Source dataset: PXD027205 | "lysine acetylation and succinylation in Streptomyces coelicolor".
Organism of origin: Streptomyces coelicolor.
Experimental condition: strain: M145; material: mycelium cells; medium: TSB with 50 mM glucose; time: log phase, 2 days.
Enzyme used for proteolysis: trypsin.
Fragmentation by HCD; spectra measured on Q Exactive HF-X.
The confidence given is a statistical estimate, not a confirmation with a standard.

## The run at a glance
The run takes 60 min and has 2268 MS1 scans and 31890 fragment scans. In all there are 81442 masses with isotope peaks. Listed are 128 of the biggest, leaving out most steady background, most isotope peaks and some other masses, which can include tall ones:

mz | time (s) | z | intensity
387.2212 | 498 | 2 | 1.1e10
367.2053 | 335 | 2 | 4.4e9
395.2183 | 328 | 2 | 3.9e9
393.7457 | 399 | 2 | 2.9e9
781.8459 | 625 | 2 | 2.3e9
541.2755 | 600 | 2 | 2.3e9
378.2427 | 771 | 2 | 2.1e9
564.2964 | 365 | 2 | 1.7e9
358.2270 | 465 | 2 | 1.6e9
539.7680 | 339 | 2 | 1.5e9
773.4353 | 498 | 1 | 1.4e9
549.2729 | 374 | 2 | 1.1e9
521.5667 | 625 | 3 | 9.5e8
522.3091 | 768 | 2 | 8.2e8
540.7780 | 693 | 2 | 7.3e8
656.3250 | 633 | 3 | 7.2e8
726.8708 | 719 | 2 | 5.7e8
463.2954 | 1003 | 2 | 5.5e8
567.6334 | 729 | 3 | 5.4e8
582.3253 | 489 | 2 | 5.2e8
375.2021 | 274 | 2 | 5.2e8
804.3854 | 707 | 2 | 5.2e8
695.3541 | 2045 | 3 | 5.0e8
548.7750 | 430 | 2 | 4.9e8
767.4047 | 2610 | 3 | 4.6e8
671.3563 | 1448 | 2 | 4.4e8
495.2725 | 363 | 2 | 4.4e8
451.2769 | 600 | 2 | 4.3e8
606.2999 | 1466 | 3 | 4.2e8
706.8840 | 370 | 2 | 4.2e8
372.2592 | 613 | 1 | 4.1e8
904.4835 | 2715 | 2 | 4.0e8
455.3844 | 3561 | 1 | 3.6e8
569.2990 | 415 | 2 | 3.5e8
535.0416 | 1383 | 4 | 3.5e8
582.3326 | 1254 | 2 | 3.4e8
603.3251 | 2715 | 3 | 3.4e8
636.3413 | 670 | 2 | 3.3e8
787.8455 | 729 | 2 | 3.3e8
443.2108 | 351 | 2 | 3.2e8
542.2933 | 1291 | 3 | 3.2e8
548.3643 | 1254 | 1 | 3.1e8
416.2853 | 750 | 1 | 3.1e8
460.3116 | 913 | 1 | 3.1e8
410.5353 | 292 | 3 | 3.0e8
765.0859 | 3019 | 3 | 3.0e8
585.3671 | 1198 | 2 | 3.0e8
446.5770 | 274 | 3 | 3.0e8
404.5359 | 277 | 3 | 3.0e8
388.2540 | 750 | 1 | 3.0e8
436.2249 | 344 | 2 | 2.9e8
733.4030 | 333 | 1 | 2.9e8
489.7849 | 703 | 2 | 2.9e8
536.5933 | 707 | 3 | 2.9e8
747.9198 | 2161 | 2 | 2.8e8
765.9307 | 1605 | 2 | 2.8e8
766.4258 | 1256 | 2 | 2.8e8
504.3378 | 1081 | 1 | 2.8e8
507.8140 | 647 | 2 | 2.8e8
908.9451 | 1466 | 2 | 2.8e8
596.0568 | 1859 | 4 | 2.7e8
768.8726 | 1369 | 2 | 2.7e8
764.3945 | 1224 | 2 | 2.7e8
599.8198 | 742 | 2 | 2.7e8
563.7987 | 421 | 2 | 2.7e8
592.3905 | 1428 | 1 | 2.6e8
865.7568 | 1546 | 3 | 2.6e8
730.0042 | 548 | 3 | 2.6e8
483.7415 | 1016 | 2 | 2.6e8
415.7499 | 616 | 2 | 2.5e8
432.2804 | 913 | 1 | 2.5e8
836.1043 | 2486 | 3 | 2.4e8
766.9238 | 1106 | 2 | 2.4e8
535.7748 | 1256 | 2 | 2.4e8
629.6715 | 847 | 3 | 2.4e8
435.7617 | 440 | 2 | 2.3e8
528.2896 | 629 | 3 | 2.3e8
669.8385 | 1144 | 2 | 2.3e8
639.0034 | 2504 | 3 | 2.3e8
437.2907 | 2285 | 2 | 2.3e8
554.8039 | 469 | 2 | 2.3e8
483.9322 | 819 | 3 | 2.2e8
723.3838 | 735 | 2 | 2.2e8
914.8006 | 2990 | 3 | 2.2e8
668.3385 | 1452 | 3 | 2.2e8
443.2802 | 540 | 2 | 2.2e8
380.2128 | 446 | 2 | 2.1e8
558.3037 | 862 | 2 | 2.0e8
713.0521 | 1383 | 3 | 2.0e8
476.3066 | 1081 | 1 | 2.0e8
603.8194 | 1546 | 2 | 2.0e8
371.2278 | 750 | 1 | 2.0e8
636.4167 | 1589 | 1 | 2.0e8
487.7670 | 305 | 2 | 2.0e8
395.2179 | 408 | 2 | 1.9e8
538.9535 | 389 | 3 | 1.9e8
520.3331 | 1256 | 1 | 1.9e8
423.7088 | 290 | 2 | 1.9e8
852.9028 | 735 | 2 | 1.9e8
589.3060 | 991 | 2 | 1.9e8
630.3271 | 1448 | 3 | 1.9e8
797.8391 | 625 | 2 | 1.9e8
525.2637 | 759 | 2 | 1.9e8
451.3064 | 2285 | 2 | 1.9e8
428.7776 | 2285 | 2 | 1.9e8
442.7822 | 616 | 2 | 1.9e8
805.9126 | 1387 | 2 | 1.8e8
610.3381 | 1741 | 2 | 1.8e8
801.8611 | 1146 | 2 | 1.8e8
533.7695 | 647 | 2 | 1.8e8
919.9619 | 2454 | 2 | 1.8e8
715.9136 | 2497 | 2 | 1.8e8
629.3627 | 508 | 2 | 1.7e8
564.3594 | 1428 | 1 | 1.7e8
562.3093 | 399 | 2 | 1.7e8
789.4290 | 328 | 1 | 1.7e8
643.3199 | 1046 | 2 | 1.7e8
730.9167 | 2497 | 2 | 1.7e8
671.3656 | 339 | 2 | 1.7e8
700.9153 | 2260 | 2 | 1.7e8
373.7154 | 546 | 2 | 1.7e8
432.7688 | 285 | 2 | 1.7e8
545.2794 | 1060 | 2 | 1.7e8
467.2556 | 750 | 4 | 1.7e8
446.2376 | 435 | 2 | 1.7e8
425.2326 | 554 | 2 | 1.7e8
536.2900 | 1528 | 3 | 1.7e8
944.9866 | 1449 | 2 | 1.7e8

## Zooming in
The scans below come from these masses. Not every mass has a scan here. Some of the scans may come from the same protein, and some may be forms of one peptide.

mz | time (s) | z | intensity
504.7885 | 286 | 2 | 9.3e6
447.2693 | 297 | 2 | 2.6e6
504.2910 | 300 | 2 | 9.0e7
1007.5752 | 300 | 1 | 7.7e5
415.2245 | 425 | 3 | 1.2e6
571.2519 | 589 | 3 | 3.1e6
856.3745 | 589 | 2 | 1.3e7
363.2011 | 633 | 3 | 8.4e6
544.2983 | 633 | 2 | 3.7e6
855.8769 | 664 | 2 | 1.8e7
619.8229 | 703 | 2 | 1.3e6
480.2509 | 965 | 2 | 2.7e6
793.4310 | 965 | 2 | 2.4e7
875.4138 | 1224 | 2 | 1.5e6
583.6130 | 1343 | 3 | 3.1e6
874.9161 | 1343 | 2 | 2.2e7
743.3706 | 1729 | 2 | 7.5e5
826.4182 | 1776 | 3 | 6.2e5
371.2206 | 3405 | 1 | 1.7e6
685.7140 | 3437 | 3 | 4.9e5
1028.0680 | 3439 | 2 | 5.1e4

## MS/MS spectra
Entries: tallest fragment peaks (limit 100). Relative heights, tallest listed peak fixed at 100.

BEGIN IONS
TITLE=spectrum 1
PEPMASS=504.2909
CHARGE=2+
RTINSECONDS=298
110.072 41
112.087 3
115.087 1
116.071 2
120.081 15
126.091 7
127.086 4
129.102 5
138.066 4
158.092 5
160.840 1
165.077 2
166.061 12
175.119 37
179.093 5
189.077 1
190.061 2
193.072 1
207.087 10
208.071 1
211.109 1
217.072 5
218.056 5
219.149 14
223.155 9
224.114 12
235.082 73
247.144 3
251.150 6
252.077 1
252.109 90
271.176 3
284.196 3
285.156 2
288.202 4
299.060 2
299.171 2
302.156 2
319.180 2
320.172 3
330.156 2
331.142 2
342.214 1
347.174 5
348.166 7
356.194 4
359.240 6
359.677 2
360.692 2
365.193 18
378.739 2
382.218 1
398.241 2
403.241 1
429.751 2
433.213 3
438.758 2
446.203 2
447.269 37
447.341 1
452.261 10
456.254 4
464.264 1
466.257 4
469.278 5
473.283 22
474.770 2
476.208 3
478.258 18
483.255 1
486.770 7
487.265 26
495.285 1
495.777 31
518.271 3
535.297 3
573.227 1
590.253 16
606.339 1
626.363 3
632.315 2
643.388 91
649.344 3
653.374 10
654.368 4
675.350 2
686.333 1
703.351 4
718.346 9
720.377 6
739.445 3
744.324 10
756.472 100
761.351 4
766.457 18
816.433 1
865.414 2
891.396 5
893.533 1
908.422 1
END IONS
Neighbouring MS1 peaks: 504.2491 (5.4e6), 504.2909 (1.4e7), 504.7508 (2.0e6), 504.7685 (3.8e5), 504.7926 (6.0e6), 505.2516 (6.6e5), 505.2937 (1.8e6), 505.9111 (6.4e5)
Interpretation: NHIK[Acetyl]NAIR [firm, 99%]
Explained peaks:
mz,ion
110.072,imm H
112.087,imm R-17
126.091,imm K(ac)-17
158.092,y1-17
175.119,y1
223.155,int. HI-28
224.114,a2
235.082,b2-17
251.150,int. HI
252.109,b2
271.176,y2-17
284.196,int. IK[Acetyl]
285.156,int. K[Acetyl]N
288.202,y2
299.171,int. NAI
342.214,y3-17
348.166,b3-17
356.194,int. K[Acetyl]NA
359.240,y3
360.692,b6^2
365.193,b3
378.739,y6^2
398.241,int. IK[Acetyl]N
438.758,y7-17^2
447.269,y7^2
456.254,y4-17
469.278,int. IK[Acetyl]NA
473.283,y4
495.285,p-18^2
495.777,p-17^2
518.271,b4-17
535.297,b4
626.363,y5-17
632.315,b5-17
643.388,y5
649.344,b5
703.351,b6-17
720.377,b6
739.445,y6-17
756.472,y6
816.433,b7-17
893.533,y7

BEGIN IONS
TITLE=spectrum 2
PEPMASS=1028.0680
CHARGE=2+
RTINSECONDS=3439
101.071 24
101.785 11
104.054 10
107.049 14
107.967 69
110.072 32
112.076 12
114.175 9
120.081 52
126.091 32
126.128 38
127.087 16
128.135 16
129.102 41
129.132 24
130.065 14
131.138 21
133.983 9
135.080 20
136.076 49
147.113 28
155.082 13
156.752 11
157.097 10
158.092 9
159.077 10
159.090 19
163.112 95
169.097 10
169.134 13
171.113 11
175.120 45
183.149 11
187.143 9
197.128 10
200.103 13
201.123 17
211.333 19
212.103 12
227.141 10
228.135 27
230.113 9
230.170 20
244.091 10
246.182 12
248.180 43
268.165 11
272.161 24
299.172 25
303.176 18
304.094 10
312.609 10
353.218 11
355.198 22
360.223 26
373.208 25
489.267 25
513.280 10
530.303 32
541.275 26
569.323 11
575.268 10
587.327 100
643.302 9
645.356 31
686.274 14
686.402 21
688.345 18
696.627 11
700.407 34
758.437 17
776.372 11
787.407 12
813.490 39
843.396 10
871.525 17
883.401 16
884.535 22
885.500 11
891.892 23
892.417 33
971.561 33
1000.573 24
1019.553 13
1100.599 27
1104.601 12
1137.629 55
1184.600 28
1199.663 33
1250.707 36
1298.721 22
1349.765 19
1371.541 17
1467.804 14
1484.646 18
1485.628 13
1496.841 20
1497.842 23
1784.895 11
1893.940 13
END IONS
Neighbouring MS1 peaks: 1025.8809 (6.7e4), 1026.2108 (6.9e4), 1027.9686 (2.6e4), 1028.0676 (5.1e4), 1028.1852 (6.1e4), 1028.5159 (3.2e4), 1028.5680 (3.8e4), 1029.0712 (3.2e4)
Interpretation: SALTWFVLHELLGVENVK [firm, 99%]
Explained peaks:
mz,ion
110.072,imm H
120.081,imm F
129.102,y1-18
147.113,y1
159.077,b2
159.090,imm W
246.182,y2
272.161,b3
355.198,b4-18
360.223,y3
373.208,b4
489.267,y4
541.275,b5-18
569.323,y10^2
645.356,y6
688.345,b6-18
758.437,y7
787.407,b7-18
871.525,y8
1000.573,y9
1019.553,p-17^2
1137.629,y10
1184.600,b10
1250.707,y11
1349.765,y12
1467.804,b13
1496.841,y13
1497.842,y13 13C

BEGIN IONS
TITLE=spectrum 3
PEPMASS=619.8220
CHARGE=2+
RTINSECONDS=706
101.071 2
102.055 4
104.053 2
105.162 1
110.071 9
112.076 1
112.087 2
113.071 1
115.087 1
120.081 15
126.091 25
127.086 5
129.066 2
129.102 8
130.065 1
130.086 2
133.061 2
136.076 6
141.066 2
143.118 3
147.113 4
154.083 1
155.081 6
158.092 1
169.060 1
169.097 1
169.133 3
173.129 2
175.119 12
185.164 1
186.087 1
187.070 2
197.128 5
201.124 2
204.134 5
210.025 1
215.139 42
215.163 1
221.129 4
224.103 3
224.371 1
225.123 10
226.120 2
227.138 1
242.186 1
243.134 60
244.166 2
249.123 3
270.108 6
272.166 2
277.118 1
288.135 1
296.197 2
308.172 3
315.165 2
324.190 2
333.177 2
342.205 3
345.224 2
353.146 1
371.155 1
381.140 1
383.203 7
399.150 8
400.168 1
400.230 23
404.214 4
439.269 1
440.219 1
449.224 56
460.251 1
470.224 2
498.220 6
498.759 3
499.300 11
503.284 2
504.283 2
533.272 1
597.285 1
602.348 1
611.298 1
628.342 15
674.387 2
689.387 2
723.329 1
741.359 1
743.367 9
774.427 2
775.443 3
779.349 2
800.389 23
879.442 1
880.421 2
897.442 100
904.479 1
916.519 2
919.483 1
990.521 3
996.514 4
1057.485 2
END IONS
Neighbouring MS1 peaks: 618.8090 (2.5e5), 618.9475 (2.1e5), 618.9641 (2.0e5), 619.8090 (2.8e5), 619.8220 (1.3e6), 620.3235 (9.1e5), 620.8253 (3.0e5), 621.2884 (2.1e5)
Interpretation: ELVPGDEVPQR [firm, 99%]
Explained peaks:
mz,ion
101.071,imm Q
102.055,a1
112.087,imm R-17
127.086,int. PG-28
155.081,int. PG
158.092,y1-17
169.133,int. VP-28
175.119,y1
197.128,int. VP
215.139,a2
225.123,b2-18
226.120,int. PQ
243.134,b2
270.108,int. PGD
324.190,b3-18
342.205,b3
383.203,y3-17
399.150,int. PGDE
400.230,y3
440.219,y8-18^2
449.224,y8^2
498.220,int. PGDEV
498.759,y9^2
499.300,y4
611.298,b6
628.342,y5
743.367,y6
800.389,y7
880.421,y8-17
897.442,y8
996.514,y9

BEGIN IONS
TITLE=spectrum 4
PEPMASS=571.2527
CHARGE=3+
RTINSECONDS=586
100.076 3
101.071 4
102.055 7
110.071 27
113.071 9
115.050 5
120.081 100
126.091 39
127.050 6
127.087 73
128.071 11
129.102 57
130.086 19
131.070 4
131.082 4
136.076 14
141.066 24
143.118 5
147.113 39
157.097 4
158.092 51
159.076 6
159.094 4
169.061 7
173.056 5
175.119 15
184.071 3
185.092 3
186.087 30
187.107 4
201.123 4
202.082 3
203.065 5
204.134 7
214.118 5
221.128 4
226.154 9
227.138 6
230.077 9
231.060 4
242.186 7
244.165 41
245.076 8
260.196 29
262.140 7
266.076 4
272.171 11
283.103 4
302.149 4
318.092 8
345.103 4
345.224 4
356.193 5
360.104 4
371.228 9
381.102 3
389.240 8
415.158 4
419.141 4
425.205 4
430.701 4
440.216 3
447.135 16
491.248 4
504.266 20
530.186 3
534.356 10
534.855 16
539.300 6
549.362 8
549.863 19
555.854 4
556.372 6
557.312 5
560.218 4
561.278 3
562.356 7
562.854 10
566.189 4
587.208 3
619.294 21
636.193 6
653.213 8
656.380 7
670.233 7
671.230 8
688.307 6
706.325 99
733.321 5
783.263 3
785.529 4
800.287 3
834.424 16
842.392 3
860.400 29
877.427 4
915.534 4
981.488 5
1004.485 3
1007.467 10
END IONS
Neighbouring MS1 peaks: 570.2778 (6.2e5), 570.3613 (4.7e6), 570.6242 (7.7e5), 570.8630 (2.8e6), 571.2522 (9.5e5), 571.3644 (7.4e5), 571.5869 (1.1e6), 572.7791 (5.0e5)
Interpretation: NANDDGTFK[Acetyl]SDDELK picked at isotope +1 [firm, 99%]
Explained peaks:
mz,ion
102.055,imm E
120.081,imm F
126.091,imm K(ac)-17
129.102,y1-18
130.086,y1-17
143.118,imm K(ac)
147.113,y1
158.092,a2
159.094,a2 13C
169.061,b2-17
186.087,b2
242.186,y2-18
260.196,y2
283.103,b3-17
318.092,int. SDD
345.103,int. NDD
360.104,int. DDE
371.228,y3-18
389.240,y3
415.158,b4
447.135,int. SDDE
504.266,y4
530.186,b5
587.208,b6
619.294,y5
671.230,b7-17
706.325,y6

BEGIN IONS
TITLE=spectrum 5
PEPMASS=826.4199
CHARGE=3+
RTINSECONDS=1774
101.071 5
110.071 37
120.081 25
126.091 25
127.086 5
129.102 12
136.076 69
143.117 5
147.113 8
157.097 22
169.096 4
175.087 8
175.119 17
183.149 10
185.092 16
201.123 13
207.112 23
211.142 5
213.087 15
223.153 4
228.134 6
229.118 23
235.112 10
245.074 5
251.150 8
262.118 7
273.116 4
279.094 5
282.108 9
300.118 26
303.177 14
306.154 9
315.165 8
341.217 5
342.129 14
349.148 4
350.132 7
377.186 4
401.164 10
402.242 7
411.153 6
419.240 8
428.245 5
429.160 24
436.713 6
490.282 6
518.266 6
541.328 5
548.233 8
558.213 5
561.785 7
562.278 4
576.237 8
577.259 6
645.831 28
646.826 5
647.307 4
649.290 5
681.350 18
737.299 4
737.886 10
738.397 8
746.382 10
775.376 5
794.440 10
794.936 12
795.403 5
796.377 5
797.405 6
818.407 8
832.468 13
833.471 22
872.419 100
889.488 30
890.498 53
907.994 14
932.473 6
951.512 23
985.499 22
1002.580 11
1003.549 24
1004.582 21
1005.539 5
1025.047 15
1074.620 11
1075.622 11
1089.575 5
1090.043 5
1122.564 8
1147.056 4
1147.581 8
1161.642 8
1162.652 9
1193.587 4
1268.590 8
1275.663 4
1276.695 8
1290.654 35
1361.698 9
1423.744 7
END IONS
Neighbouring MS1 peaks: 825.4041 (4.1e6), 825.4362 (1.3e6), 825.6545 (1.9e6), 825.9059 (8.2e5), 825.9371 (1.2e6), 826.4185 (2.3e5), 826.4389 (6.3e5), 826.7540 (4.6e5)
Interpretation: SPDEFSGK[Acetyl]LLAPAHLPQEQSQR [firm, 99%]
Explained peaks:
mz,ion
101.071,imm Q
110.071,imm H
120.081,imm F
126.091,imm K(ac)-17
143.117,imm K(ac)
157.097,a2
169.096,int. AP
175.119,y1
183.149,int. LP-28
185.092,b2
211.142,int. LP
213.087,int. PD
223.153,int. HL-28
228.134,int. GK[Acetyl]
245.074,int. DE
251.150,int. HL
282.108,b3-18
300.118,b3
303.177,y2
306.154,int. PAH
315.165,int. SGK[Acetyl]
341.217,int. GK[Acetyl]L
342.129,int. PDE
401.164,a4
411.153,b4-18
419.240,int. PAHL
429.160,b4
436.713,y7^2
518.266,y4
548.233,a5
558.213,b5-18
561.785,y9^2
576.237,b5
645.831,y11^2
647.307,y5
681.350,y12^2
737.886,y13^2
775.376,y6
794.440,y14^2
794.936,y14^2 13C
797.405,y21^3
872.419,y7
907.994,y16^2
951.512,y17^2
985.499,y8
1025.047,y18^2
1089.575,y19^2
1122.564,y9
1193.587,y10
1290.654,y11
1361.698,y12

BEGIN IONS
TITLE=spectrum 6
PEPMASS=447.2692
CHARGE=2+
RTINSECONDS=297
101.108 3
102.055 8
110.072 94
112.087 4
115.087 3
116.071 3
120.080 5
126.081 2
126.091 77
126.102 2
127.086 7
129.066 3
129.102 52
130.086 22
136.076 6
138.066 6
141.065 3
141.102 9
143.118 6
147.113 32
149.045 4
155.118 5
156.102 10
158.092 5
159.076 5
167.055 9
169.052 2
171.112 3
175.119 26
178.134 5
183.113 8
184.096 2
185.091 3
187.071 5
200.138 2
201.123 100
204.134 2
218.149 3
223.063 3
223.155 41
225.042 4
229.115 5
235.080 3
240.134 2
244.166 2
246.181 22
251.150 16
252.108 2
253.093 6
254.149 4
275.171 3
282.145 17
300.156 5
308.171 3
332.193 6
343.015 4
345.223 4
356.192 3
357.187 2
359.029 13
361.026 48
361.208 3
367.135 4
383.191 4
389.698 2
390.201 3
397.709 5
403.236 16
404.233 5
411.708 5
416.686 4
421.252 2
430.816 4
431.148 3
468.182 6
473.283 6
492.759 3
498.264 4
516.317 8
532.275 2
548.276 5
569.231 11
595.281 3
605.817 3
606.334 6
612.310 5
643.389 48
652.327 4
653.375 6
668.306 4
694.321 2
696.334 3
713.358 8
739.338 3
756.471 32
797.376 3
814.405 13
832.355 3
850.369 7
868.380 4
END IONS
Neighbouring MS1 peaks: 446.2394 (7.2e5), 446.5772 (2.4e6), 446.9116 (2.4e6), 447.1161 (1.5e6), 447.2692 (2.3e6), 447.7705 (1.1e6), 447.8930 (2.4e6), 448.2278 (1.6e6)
Relative to scan 1, the neutral mass is about 114.04 Da lighter. Recurring here: that scan's y1, y4, y5 and y6. Moved by the same mass: that scan's b3 to 251.150 (b2 here), b4 to 421.252 (b3 here), b6 to 606.334 (b5 here).
Interpretation: HIK[Acetyl]NAIR [firm, 98%]
Explained peaks:
mz,ion
110.072,imm H
112.087,imm R-17
126.091,imm K(ac)-17
143.118,imm K(ac)
158.092,y1-17
175.119,y1
223.155,a2
251.150,b2
356.192,int. K[Acetyl]NA
404.233,b3-17
421.252,b3
473.283,y4
606.334,b5
643.389,y5
756.471,y6

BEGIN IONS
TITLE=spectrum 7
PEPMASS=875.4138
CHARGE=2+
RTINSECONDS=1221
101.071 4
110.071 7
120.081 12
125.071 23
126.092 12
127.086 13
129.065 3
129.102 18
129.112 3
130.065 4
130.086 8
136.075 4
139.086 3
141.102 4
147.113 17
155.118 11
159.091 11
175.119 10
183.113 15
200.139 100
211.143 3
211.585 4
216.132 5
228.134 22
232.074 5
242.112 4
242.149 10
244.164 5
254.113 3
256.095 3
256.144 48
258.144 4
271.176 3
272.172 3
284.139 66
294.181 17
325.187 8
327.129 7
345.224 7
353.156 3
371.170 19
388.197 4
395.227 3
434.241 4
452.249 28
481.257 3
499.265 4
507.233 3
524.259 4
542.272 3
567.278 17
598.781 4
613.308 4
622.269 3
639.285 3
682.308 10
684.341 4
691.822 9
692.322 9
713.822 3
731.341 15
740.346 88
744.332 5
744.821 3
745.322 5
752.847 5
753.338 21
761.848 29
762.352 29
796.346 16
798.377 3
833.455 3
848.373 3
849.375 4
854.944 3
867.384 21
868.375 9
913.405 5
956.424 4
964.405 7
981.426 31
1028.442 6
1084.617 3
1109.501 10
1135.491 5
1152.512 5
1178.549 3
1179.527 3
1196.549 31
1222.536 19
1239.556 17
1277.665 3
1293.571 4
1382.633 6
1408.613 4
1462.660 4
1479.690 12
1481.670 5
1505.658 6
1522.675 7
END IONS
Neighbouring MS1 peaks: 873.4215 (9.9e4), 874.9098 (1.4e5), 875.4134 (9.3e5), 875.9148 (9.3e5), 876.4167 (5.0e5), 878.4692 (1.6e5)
Interpretation: no peptide assigned

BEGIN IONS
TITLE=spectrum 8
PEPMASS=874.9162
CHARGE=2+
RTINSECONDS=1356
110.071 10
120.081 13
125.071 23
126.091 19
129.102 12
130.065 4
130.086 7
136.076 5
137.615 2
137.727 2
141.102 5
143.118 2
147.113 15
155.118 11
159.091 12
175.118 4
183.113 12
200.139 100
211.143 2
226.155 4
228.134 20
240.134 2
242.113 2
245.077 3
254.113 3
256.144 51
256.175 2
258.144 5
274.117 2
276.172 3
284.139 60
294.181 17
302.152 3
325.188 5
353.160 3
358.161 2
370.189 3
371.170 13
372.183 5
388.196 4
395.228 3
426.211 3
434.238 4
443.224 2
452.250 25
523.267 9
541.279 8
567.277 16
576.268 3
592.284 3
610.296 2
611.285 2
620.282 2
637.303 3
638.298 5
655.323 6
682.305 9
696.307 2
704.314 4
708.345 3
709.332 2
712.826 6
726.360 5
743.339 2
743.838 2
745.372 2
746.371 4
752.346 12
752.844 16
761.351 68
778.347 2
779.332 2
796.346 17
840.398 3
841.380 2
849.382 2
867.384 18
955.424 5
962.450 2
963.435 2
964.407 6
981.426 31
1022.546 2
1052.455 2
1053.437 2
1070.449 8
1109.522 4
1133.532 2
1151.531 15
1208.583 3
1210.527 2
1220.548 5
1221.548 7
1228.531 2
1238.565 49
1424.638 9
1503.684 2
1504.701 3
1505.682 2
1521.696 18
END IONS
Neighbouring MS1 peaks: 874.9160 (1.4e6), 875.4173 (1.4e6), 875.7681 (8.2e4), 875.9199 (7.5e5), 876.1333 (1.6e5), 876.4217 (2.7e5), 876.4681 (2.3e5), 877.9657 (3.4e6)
Interpretation: NIPWSK[Acetyl]NANDDGTFK [firm, 99%]
Explained peaks:
mz,ion
120.081,imm F
126.091,imm K(ac)-17
129.102,y1-18
130.086,y1-17
143.118,imm K(ac)
147.113,y1
159.091,imm W
200.139,a2
211.143,int. IP
228.134,b2
240.134,int. SK[Acetyl]-18
256.144,int. PW-28
258.144,int. SK[Acetyl]
274.117,int. WS
276.172,y2-18
284.139,int. PW
294.181,y2
325.188,b3
353.160,int. PWS-18
371.170,int. PWS
395.228,y3
434.238,y4-18
443.224,int. SK[Acetyl]NA
452.250,y4
541.279,int. PWSK[Acetyl]
567.277,y5
576.268,y10^2
655.323,int. PWSK[Acetyl]N
682.305,y6
704.314,y12-17^2
712.826,y12^2
726.360,int. PWSK[Acetyl]NA
752.346,y13-18^2
752.844,y13-17^2
761.351,y13^2
796.346,y7
867.384,y8
964.407,y9-17
981.426,y9
1151.531,y10
1220.548,y11-18
1221.548,y11-18 13C
1238.565,y11
1424.638,y12
1503.684,y13-18
1521.696,y13

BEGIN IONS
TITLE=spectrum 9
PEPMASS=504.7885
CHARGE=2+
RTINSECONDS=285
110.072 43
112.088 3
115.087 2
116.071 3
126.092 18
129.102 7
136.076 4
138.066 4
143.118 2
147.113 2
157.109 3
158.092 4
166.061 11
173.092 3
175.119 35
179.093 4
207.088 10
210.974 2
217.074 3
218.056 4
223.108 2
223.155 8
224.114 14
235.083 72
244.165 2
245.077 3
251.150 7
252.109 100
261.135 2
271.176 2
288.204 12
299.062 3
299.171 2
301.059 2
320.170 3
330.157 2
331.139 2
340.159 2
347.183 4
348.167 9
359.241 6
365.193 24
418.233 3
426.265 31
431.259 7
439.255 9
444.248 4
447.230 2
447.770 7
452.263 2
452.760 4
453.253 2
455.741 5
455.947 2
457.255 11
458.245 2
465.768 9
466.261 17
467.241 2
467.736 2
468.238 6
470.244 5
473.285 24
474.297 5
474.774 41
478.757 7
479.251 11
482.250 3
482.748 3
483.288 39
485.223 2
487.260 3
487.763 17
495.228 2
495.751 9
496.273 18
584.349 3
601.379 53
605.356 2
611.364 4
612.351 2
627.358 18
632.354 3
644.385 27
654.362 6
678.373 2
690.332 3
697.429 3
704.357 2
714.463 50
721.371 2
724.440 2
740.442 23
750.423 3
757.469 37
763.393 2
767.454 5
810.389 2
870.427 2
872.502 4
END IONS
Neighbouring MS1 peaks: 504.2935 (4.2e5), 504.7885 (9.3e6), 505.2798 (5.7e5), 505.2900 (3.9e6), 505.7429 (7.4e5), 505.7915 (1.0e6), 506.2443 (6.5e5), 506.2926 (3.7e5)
Compared with scan 1, this peptide measures about 1.00 Da heavier. Recurring here: scan 1's b2, b3, y1, y2, y3 and y4. Shifted by that mass, divided by the ion's charge: scan 1's b6 to 721.371, y5 to 644.385, y6 to 757.469, y7^2 to 447.770.
Interpretation: NHIK[Carbamyl]NAIR [good, 90%]
Explained peaks:
mz,ion
110.072,imm H
112.088,imm R-17
157.109,y1-18
158.092,y1-17
175.119,y1
223.155,int. HI-28
224.114,a2
235.083,b2-17
251.150,int. HI
252.109,b2
271.176,y2-17
288.204,y2
299.171,int. NAI
347.183,b3-18
348.167,b3-17
359.241,y3
365.193,b3
439.255,y7-17^2
447.770,y7^2
473.285,y4
496.273,p-17^2
627.358,y5-17
644.385,y5
704.357,b6-17
721.371,b6
740.442,y6-17
757.469,y6

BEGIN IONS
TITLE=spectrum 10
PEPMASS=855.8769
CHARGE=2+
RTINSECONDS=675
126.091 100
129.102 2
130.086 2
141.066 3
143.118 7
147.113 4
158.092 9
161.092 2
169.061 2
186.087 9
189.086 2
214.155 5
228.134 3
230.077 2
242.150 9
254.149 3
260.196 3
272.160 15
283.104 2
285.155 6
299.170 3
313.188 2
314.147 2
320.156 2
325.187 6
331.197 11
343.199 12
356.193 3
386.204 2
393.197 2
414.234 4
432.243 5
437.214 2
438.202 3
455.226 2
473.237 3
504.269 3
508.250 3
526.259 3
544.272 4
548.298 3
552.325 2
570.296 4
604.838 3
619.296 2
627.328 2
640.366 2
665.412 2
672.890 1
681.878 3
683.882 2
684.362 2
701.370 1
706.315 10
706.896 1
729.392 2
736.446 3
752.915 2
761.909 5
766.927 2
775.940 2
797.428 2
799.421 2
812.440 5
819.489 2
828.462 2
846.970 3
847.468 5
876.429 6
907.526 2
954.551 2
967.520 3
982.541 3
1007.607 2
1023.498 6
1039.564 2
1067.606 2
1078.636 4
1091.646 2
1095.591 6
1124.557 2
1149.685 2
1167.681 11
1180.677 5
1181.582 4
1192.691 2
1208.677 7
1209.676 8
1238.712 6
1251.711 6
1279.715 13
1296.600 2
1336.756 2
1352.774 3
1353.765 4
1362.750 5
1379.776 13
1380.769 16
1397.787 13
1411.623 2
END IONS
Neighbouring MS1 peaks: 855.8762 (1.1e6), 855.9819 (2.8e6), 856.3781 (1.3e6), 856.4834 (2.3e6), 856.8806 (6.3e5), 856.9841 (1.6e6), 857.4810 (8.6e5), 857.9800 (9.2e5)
Interpretation: NANDDGTFK[Acetyl]SDDELK [good, 90%]
Explained peaks:
mz,ion
126.091,imm K(ac)-17
129.102,y1-18
130.086,y1-17
143.118,imm K(ac)
147.113,y1
158.092,a2
169.061,b2-17
186.087,b2
260.196,y2
283.104,b3-17
504.269,y4
619.296,y5
706.315,y6
876.429,y7
1023.498,y8
1124.557,y9
1181.582,y10
1296.600,y11
1411.623,y12

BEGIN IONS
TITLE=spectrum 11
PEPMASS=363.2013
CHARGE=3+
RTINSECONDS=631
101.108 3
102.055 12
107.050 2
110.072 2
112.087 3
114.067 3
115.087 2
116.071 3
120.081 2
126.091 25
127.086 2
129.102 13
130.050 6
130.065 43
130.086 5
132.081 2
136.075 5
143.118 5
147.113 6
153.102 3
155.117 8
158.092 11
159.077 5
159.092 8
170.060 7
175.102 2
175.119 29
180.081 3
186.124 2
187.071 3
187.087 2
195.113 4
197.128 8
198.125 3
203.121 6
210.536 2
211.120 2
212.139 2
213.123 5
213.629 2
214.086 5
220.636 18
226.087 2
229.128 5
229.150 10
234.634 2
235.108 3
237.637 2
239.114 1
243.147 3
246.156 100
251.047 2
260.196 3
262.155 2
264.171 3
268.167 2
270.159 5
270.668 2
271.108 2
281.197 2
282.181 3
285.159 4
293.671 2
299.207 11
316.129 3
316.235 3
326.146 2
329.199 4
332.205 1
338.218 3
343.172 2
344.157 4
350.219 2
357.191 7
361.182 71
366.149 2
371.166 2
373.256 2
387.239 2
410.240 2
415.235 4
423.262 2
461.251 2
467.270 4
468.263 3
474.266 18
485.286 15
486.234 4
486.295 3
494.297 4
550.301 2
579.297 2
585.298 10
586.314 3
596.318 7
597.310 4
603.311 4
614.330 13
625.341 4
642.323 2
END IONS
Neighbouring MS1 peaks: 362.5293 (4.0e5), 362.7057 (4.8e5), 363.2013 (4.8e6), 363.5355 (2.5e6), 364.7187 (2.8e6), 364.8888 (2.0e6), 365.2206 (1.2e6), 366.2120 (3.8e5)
Interpretation: KK[Acetyl]WELDAR [good, 95%]
Explained peaks:
mz,ion
101.108,a1
102.055,imm E
112.087,imm R-17
126.091,imm K(ac)-17
143.118,imm K(ac)
158.092,y1-17
159.077,int. DA-28
159.092,imm W
175.119,y1
187.071,int. DA
229.128,y2-17
234.634,b3-17^2
237.637,y4^2
243.147,b3^2
246.156,y2
281.197,b2-18
282.181,b2-17
299.207,b2
316.129,int. WE
329.199,int. K[Acetyl]W-28
343.172,y3-18
344.157,y3-17
357.191,int. K[Acetyl]W
361.182,y3
468.263,b3-17
474.266,y4
485.286,b3
486.234,int. K[Acetyl]WE
585.298,y5-18
596.318,b4-18
603.311,y5
614.330,b4

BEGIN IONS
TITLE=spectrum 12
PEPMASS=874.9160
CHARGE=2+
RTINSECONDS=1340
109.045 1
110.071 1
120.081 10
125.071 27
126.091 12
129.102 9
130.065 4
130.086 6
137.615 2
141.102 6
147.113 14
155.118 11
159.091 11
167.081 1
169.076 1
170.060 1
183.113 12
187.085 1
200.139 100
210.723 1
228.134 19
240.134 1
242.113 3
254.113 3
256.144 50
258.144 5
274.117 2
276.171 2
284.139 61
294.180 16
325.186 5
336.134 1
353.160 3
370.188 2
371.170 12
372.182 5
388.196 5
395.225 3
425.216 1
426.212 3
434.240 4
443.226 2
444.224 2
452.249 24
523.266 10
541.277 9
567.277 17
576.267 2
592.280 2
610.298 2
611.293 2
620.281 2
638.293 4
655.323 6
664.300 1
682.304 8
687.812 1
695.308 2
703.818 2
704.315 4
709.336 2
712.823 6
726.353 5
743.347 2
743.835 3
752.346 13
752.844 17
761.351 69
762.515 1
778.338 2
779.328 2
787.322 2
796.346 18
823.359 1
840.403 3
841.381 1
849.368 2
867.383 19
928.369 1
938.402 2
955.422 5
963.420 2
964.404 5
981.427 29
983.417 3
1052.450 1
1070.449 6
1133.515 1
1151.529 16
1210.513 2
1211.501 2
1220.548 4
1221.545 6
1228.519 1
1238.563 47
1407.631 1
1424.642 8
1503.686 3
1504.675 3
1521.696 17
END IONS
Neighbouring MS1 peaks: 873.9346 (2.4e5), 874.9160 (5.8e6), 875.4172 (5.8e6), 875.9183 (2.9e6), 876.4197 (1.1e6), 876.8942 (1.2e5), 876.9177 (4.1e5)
The same precursor as scan 8 and at about the same time. Shared peaks include that scan's y9, y10, y10^2, y11, y12, y12^2, y13 and y13^2.
Interpretation: NIPWSK[Acetyl]NANDDGTFK [firm, 99%]
Explained peaks:
mz,ion
120.081,imm F
126.091,imm K(ac)-17
129.102,y1-18
130.086,y1-17
147.113,y1
159.091,imm W
200.139,a2
228.134,b2
240.134,int. SK[Acetyl]-18
256.144,int. PW-28
258.144,int. SK[Acetyl]
274.117,int. WS
276.171,y2-18
284.139,int. PW
294.180,y2
325.186,b3
353.160,int. PWS-18
371.170,int. PWS
395.225,y3
426.212,int. WSK[Acetyl]-18
434.240,y4-18
443.226,int. SK[Acetyl]NA
444.224,int. WSK[Acetyl]
452.249,y4
541.277,int. PWSK[Acetyl]
567.277,y5
576.267,y10^2
655.323,int. PWSK[Acetyl]N
682.304,y6
703.818,y12-18^2
704.315,y12-17^2
712.823,y12^2
726.353,int. PWSK[Acetyl]NA
752.346,y13-18^2
752.844,y13-17^2
761.351,y13^2
778.338,y7-18
796.346,y7
849.368,y8-18
867.383,y8
963.420,y9-18
964.404,y9-17
981.427,y9
1133.515,y10-18
1151.529,y10
1220.548,y11-18
1221.545,y11-17
1238.563,y11
1424.642,y12
1503.686,y13-18
1504.675,y13-17
1521.696,y13

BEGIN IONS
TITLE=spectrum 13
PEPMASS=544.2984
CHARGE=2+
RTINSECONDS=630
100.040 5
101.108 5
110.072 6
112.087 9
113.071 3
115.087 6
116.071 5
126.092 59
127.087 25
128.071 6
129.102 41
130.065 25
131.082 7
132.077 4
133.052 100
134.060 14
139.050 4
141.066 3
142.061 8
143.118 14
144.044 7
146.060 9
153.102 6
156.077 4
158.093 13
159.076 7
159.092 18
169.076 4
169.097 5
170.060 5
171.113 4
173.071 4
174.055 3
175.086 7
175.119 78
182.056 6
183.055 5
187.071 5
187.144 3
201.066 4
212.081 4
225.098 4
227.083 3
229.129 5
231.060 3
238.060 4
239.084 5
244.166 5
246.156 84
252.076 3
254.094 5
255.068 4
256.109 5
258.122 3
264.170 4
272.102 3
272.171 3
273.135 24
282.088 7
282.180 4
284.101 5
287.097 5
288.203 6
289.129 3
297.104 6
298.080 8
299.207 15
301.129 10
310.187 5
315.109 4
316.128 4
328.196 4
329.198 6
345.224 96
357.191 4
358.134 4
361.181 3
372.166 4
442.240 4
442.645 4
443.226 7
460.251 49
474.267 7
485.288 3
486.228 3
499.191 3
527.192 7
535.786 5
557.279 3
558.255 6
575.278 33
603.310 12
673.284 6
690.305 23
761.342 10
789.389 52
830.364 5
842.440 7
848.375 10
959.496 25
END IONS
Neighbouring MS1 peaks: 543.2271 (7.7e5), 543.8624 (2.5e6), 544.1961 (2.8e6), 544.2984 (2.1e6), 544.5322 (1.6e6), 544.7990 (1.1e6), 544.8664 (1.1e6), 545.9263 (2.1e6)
Same neutral mass as scan 11, at another charge and at about the same time. Recurring here: that scan's b2, b3, y1, y2, y3, y4 and y5.
Interpretation: KK[Acetyl]WELDAR [firm, 99%]
Explained peaks:
mz,ion
101.108,a1
112.087,imm R-17
126.092,imm K(ac)-17
143.118,imm K(ac)
158.093,y1-17
159.092,imm W
175.119,y1
229.129,y2-17
246.156,y2
282.180,b2-17
299.207,b2
361.181,y3
474.267,y4
485.288,b3
535.786,p-17^2
603.310,y5
789.389,y6
842.440,b6
959.496,y7

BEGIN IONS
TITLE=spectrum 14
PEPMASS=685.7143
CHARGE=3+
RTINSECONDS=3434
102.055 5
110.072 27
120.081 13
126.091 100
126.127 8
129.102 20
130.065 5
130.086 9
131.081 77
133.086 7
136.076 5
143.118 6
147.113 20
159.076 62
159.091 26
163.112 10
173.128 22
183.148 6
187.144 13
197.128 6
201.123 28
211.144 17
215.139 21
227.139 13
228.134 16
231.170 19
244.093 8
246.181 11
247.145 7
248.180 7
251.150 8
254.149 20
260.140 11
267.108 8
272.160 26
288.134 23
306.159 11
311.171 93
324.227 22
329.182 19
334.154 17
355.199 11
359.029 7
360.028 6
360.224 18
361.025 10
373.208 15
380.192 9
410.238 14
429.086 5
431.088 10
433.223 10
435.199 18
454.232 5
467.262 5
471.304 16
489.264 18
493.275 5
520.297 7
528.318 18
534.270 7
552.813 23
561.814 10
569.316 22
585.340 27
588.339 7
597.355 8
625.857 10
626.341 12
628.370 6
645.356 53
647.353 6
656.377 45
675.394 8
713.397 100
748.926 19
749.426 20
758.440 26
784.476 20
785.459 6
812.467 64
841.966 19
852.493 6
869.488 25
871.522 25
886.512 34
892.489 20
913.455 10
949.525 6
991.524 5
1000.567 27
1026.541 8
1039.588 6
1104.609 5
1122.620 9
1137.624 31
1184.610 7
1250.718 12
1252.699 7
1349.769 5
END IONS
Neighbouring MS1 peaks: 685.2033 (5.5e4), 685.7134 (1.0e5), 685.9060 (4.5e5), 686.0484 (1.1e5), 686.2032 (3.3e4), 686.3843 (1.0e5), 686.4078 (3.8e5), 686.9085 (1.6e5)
Same neutral mass as scan 2, in a different charge state and at about the same time. The peaks in common include scan 2's y6, y7, y8, y9, y10, y10^2, y11 and y12.
Interpretation: SALTWFVLHELLGVENVK [firm, 99%]
Explained peaks:
mz,ion
102.055,imm E
110.072,imm H
120.081,imm F
129.102,y1-18
130.086,y1-17
131.081,a2
147.113,y1
159.076,b2
159.091,imm W
246.181,y2
254.149,b3-18
272.160,b3
355.199,b4-18
360.224,y3
373.208,b4
380.192,int. LHE
433.223,int. WFV
435.199,int. TWF
489.264,y4
493.275,int. LHEL
534.270,int. TWFV
569.316,y10^2
588.339,y5
625.857,y11^2
645.356,y6
675.394,y12^2
748.926,y13^2
749.426,y13^2 13C
758.440,y7
841.966,y14^2
871.522,y8
892.489,y15^2
1000.567,y9
1137.624,y10
1184.610,b10
1250.718,y11
1349.769,y12

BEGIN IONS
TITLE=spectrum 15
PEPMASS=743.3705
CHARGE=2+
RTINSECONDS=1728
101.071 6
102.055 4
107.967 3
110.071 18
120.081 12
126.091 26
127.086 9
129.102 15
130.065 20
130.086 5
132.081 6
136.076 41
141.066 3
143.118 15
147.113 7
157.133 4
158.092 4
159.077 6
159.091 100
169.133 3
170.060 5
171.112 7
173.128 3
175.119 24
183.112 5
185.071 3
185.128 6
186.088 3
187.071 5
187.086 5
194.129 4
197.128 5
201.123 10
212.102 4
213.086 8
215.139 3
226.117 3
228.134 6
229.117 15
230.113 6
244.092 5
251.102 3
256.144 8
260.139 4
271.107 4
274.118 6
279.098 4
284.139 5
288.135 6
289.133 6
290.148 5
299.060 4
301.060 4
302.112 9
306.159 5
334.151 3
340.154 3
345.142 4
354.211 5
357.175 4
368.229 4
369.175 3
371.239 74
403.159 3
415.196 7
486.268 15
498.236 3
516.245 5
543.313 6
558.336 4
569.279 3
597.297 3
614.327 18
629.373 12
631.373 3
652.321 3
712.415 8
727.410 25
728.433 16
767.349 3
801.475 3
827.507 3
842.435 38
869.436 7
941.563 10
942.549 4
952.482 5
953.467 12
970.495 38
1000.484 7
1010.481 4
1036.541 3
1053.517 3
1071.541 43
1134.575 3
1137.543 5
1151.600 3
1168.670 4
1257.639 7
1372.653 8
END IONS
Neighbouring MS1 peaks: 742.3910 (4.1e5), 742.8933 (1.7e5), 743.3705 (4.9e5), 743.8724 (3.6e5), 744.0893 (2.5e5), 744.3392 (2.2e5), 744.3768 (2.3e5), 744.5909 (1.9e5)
Interpretation: IDWTQDLQDPVR [firm, 99%]
Explained peaks:
mz,ion
101.071,imm Q
158.092,y1-17
159.091,imm W
169.133,int. PV-28
175.119,y1
197.128,int. PV
201.123,a2
212.102,int. TQ-18
213.086,int. DP
229.117,b2
230.113,int. TQ
244.092,int. QD
260.139,int. WT-28
274.118,int. DW-28
288.135,int. WT
302.112,int. DW
345.142,int. TQD
354.211,y3-17
357.175,int. QDL
371.239,y3
403.159,int. DWT
415.196,b3
486.268,y4
498.236,b4-18
516.245,b4
597.297,y5-17
614.327,y5
727.410,y6
842.435,y7
952.482,y8-18
953.467,y8-17
970.495,y8
1000.484,b8
1071.541,y9
1372.653,y11

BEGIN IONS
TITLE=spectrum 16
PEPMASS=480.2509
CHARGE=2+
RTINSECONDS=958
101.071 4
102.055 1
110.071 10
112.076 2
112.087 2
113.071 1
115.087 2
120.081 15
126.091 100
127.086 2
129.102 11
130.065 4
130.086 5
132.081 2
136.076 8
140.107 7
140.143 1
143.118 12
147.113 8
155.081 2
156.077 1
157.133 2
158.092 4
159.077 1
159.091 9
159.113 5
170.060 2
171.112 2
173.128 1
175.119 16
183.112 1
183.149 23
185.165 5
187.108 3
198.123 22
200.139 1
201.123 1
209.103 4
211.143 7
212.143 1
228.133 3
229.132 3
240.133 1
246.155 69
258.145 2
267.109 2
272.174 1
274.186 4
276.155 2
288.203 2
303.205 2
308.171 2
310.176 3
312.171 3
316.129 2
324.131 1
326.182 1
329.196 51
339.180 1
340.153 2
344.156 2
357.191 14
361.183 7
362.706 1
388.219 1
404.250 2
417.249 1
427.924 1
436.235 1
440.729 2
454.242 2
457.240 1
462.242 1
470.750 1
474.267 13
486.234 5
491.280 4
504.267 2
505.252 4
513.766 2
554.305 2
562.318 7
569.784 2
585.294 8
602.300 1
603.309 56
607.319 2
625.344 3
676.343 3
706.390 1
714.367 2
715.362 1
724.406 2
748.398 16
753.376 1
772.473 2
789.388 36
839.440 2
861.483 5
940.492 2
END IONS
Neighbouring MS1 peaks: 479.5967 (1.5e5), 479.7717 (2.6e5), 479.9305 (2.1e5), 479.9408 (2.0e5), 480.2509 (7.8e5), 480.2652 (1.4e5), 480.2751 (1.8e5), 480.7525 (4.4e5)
Relative to scan 11, the neutral mass is about 128.09 Da lighter. Shared peaks include that scan's y1, y2, y3, y4 and y5. Shifted by that mass: scan 11's b3 to 357.191 (b2 here), b4 to 486.234 (b3 here).
Interpretation: K[Acetyl]WELDAR [firm, 99%]
Explained peaks:
mz,ion
102.055,imm E
112.087,imm R-17
126.091,imm K(ac)-17
143.118,a1
158.092,y1-17
159.091,imm W
175.119,y1
229.132,y2-17
246.155,y2
316.129,int. WE
329.196,a2
339.180,b2-18
344.156,y3-17
357.191,b2
361.183,y3
457.240,y4-17
474.267,y4
486.234,b3
585.294,y5-18
603.309,y5
789.388,y6

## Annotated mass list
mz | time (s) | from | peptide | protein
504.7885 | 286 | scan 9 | NHIK[Carbamyl]NAIR | cysA
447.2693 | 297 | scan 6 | HIK[Acetyl]NAIR | cysA
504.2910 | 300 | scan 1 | NHIK[Acetyl]NAIR | cysA
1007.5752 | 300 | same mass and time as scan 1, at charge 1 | NHIK[Acetyl]NAIR | cysA
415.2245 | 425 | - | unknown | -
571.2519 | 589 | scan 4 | NANDDGTFK[Acetyl]SDDELK picked at isotope +1 | cysA
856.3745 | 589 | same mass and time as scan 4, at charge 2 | NANDDGTFK[Acetyl]SDDELK picked at isotope +1 | cysA
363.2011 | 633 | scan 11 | KK[Acetyl]WELDAR | cysA
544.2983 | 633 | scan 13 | KK[Acetyl]WELDAR | cysA
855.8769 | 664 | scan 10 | NANDDGTFK[Acetyl]SDDELK | cysA
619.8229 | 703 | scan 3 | ELVPGDEVPQR | cysA
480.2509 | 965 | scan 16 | K[Acetyl]WELDAR | cysA
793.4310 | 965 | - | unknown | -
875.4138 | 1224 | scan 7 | unknown | -
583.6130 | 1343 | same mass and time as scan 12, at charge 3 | NIPWSK[Acetyl]NANDDGTFK | cysA
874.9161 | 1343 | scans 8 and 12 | NIPWSK[Acetyl]NANDDGTFK | cysA
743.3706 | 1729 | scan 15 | IDWTQDLQDPVR | cysA
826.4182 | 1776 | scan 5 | SPDEFSGK[Acetyl]LLAPAHLPQEQSQR | cysA
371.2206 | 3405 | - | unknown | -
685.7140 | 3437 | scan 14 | SALTWFVLHELLGVENVK | cysA
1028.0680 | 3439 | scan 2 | SALTWFVLHELLGVENVK | cysA

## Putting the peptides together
- Scans 1, 2, 3, 4, 5, 6, 8, 9, 10, 11, 12, 13, 14, 15 and 16: 10 peptides of Sulfurtransferase (cysA, Q8CJU5). These scans cover residues 37-56, 114-132, 167-188, 197-217 and 241-258 of its 281 residues.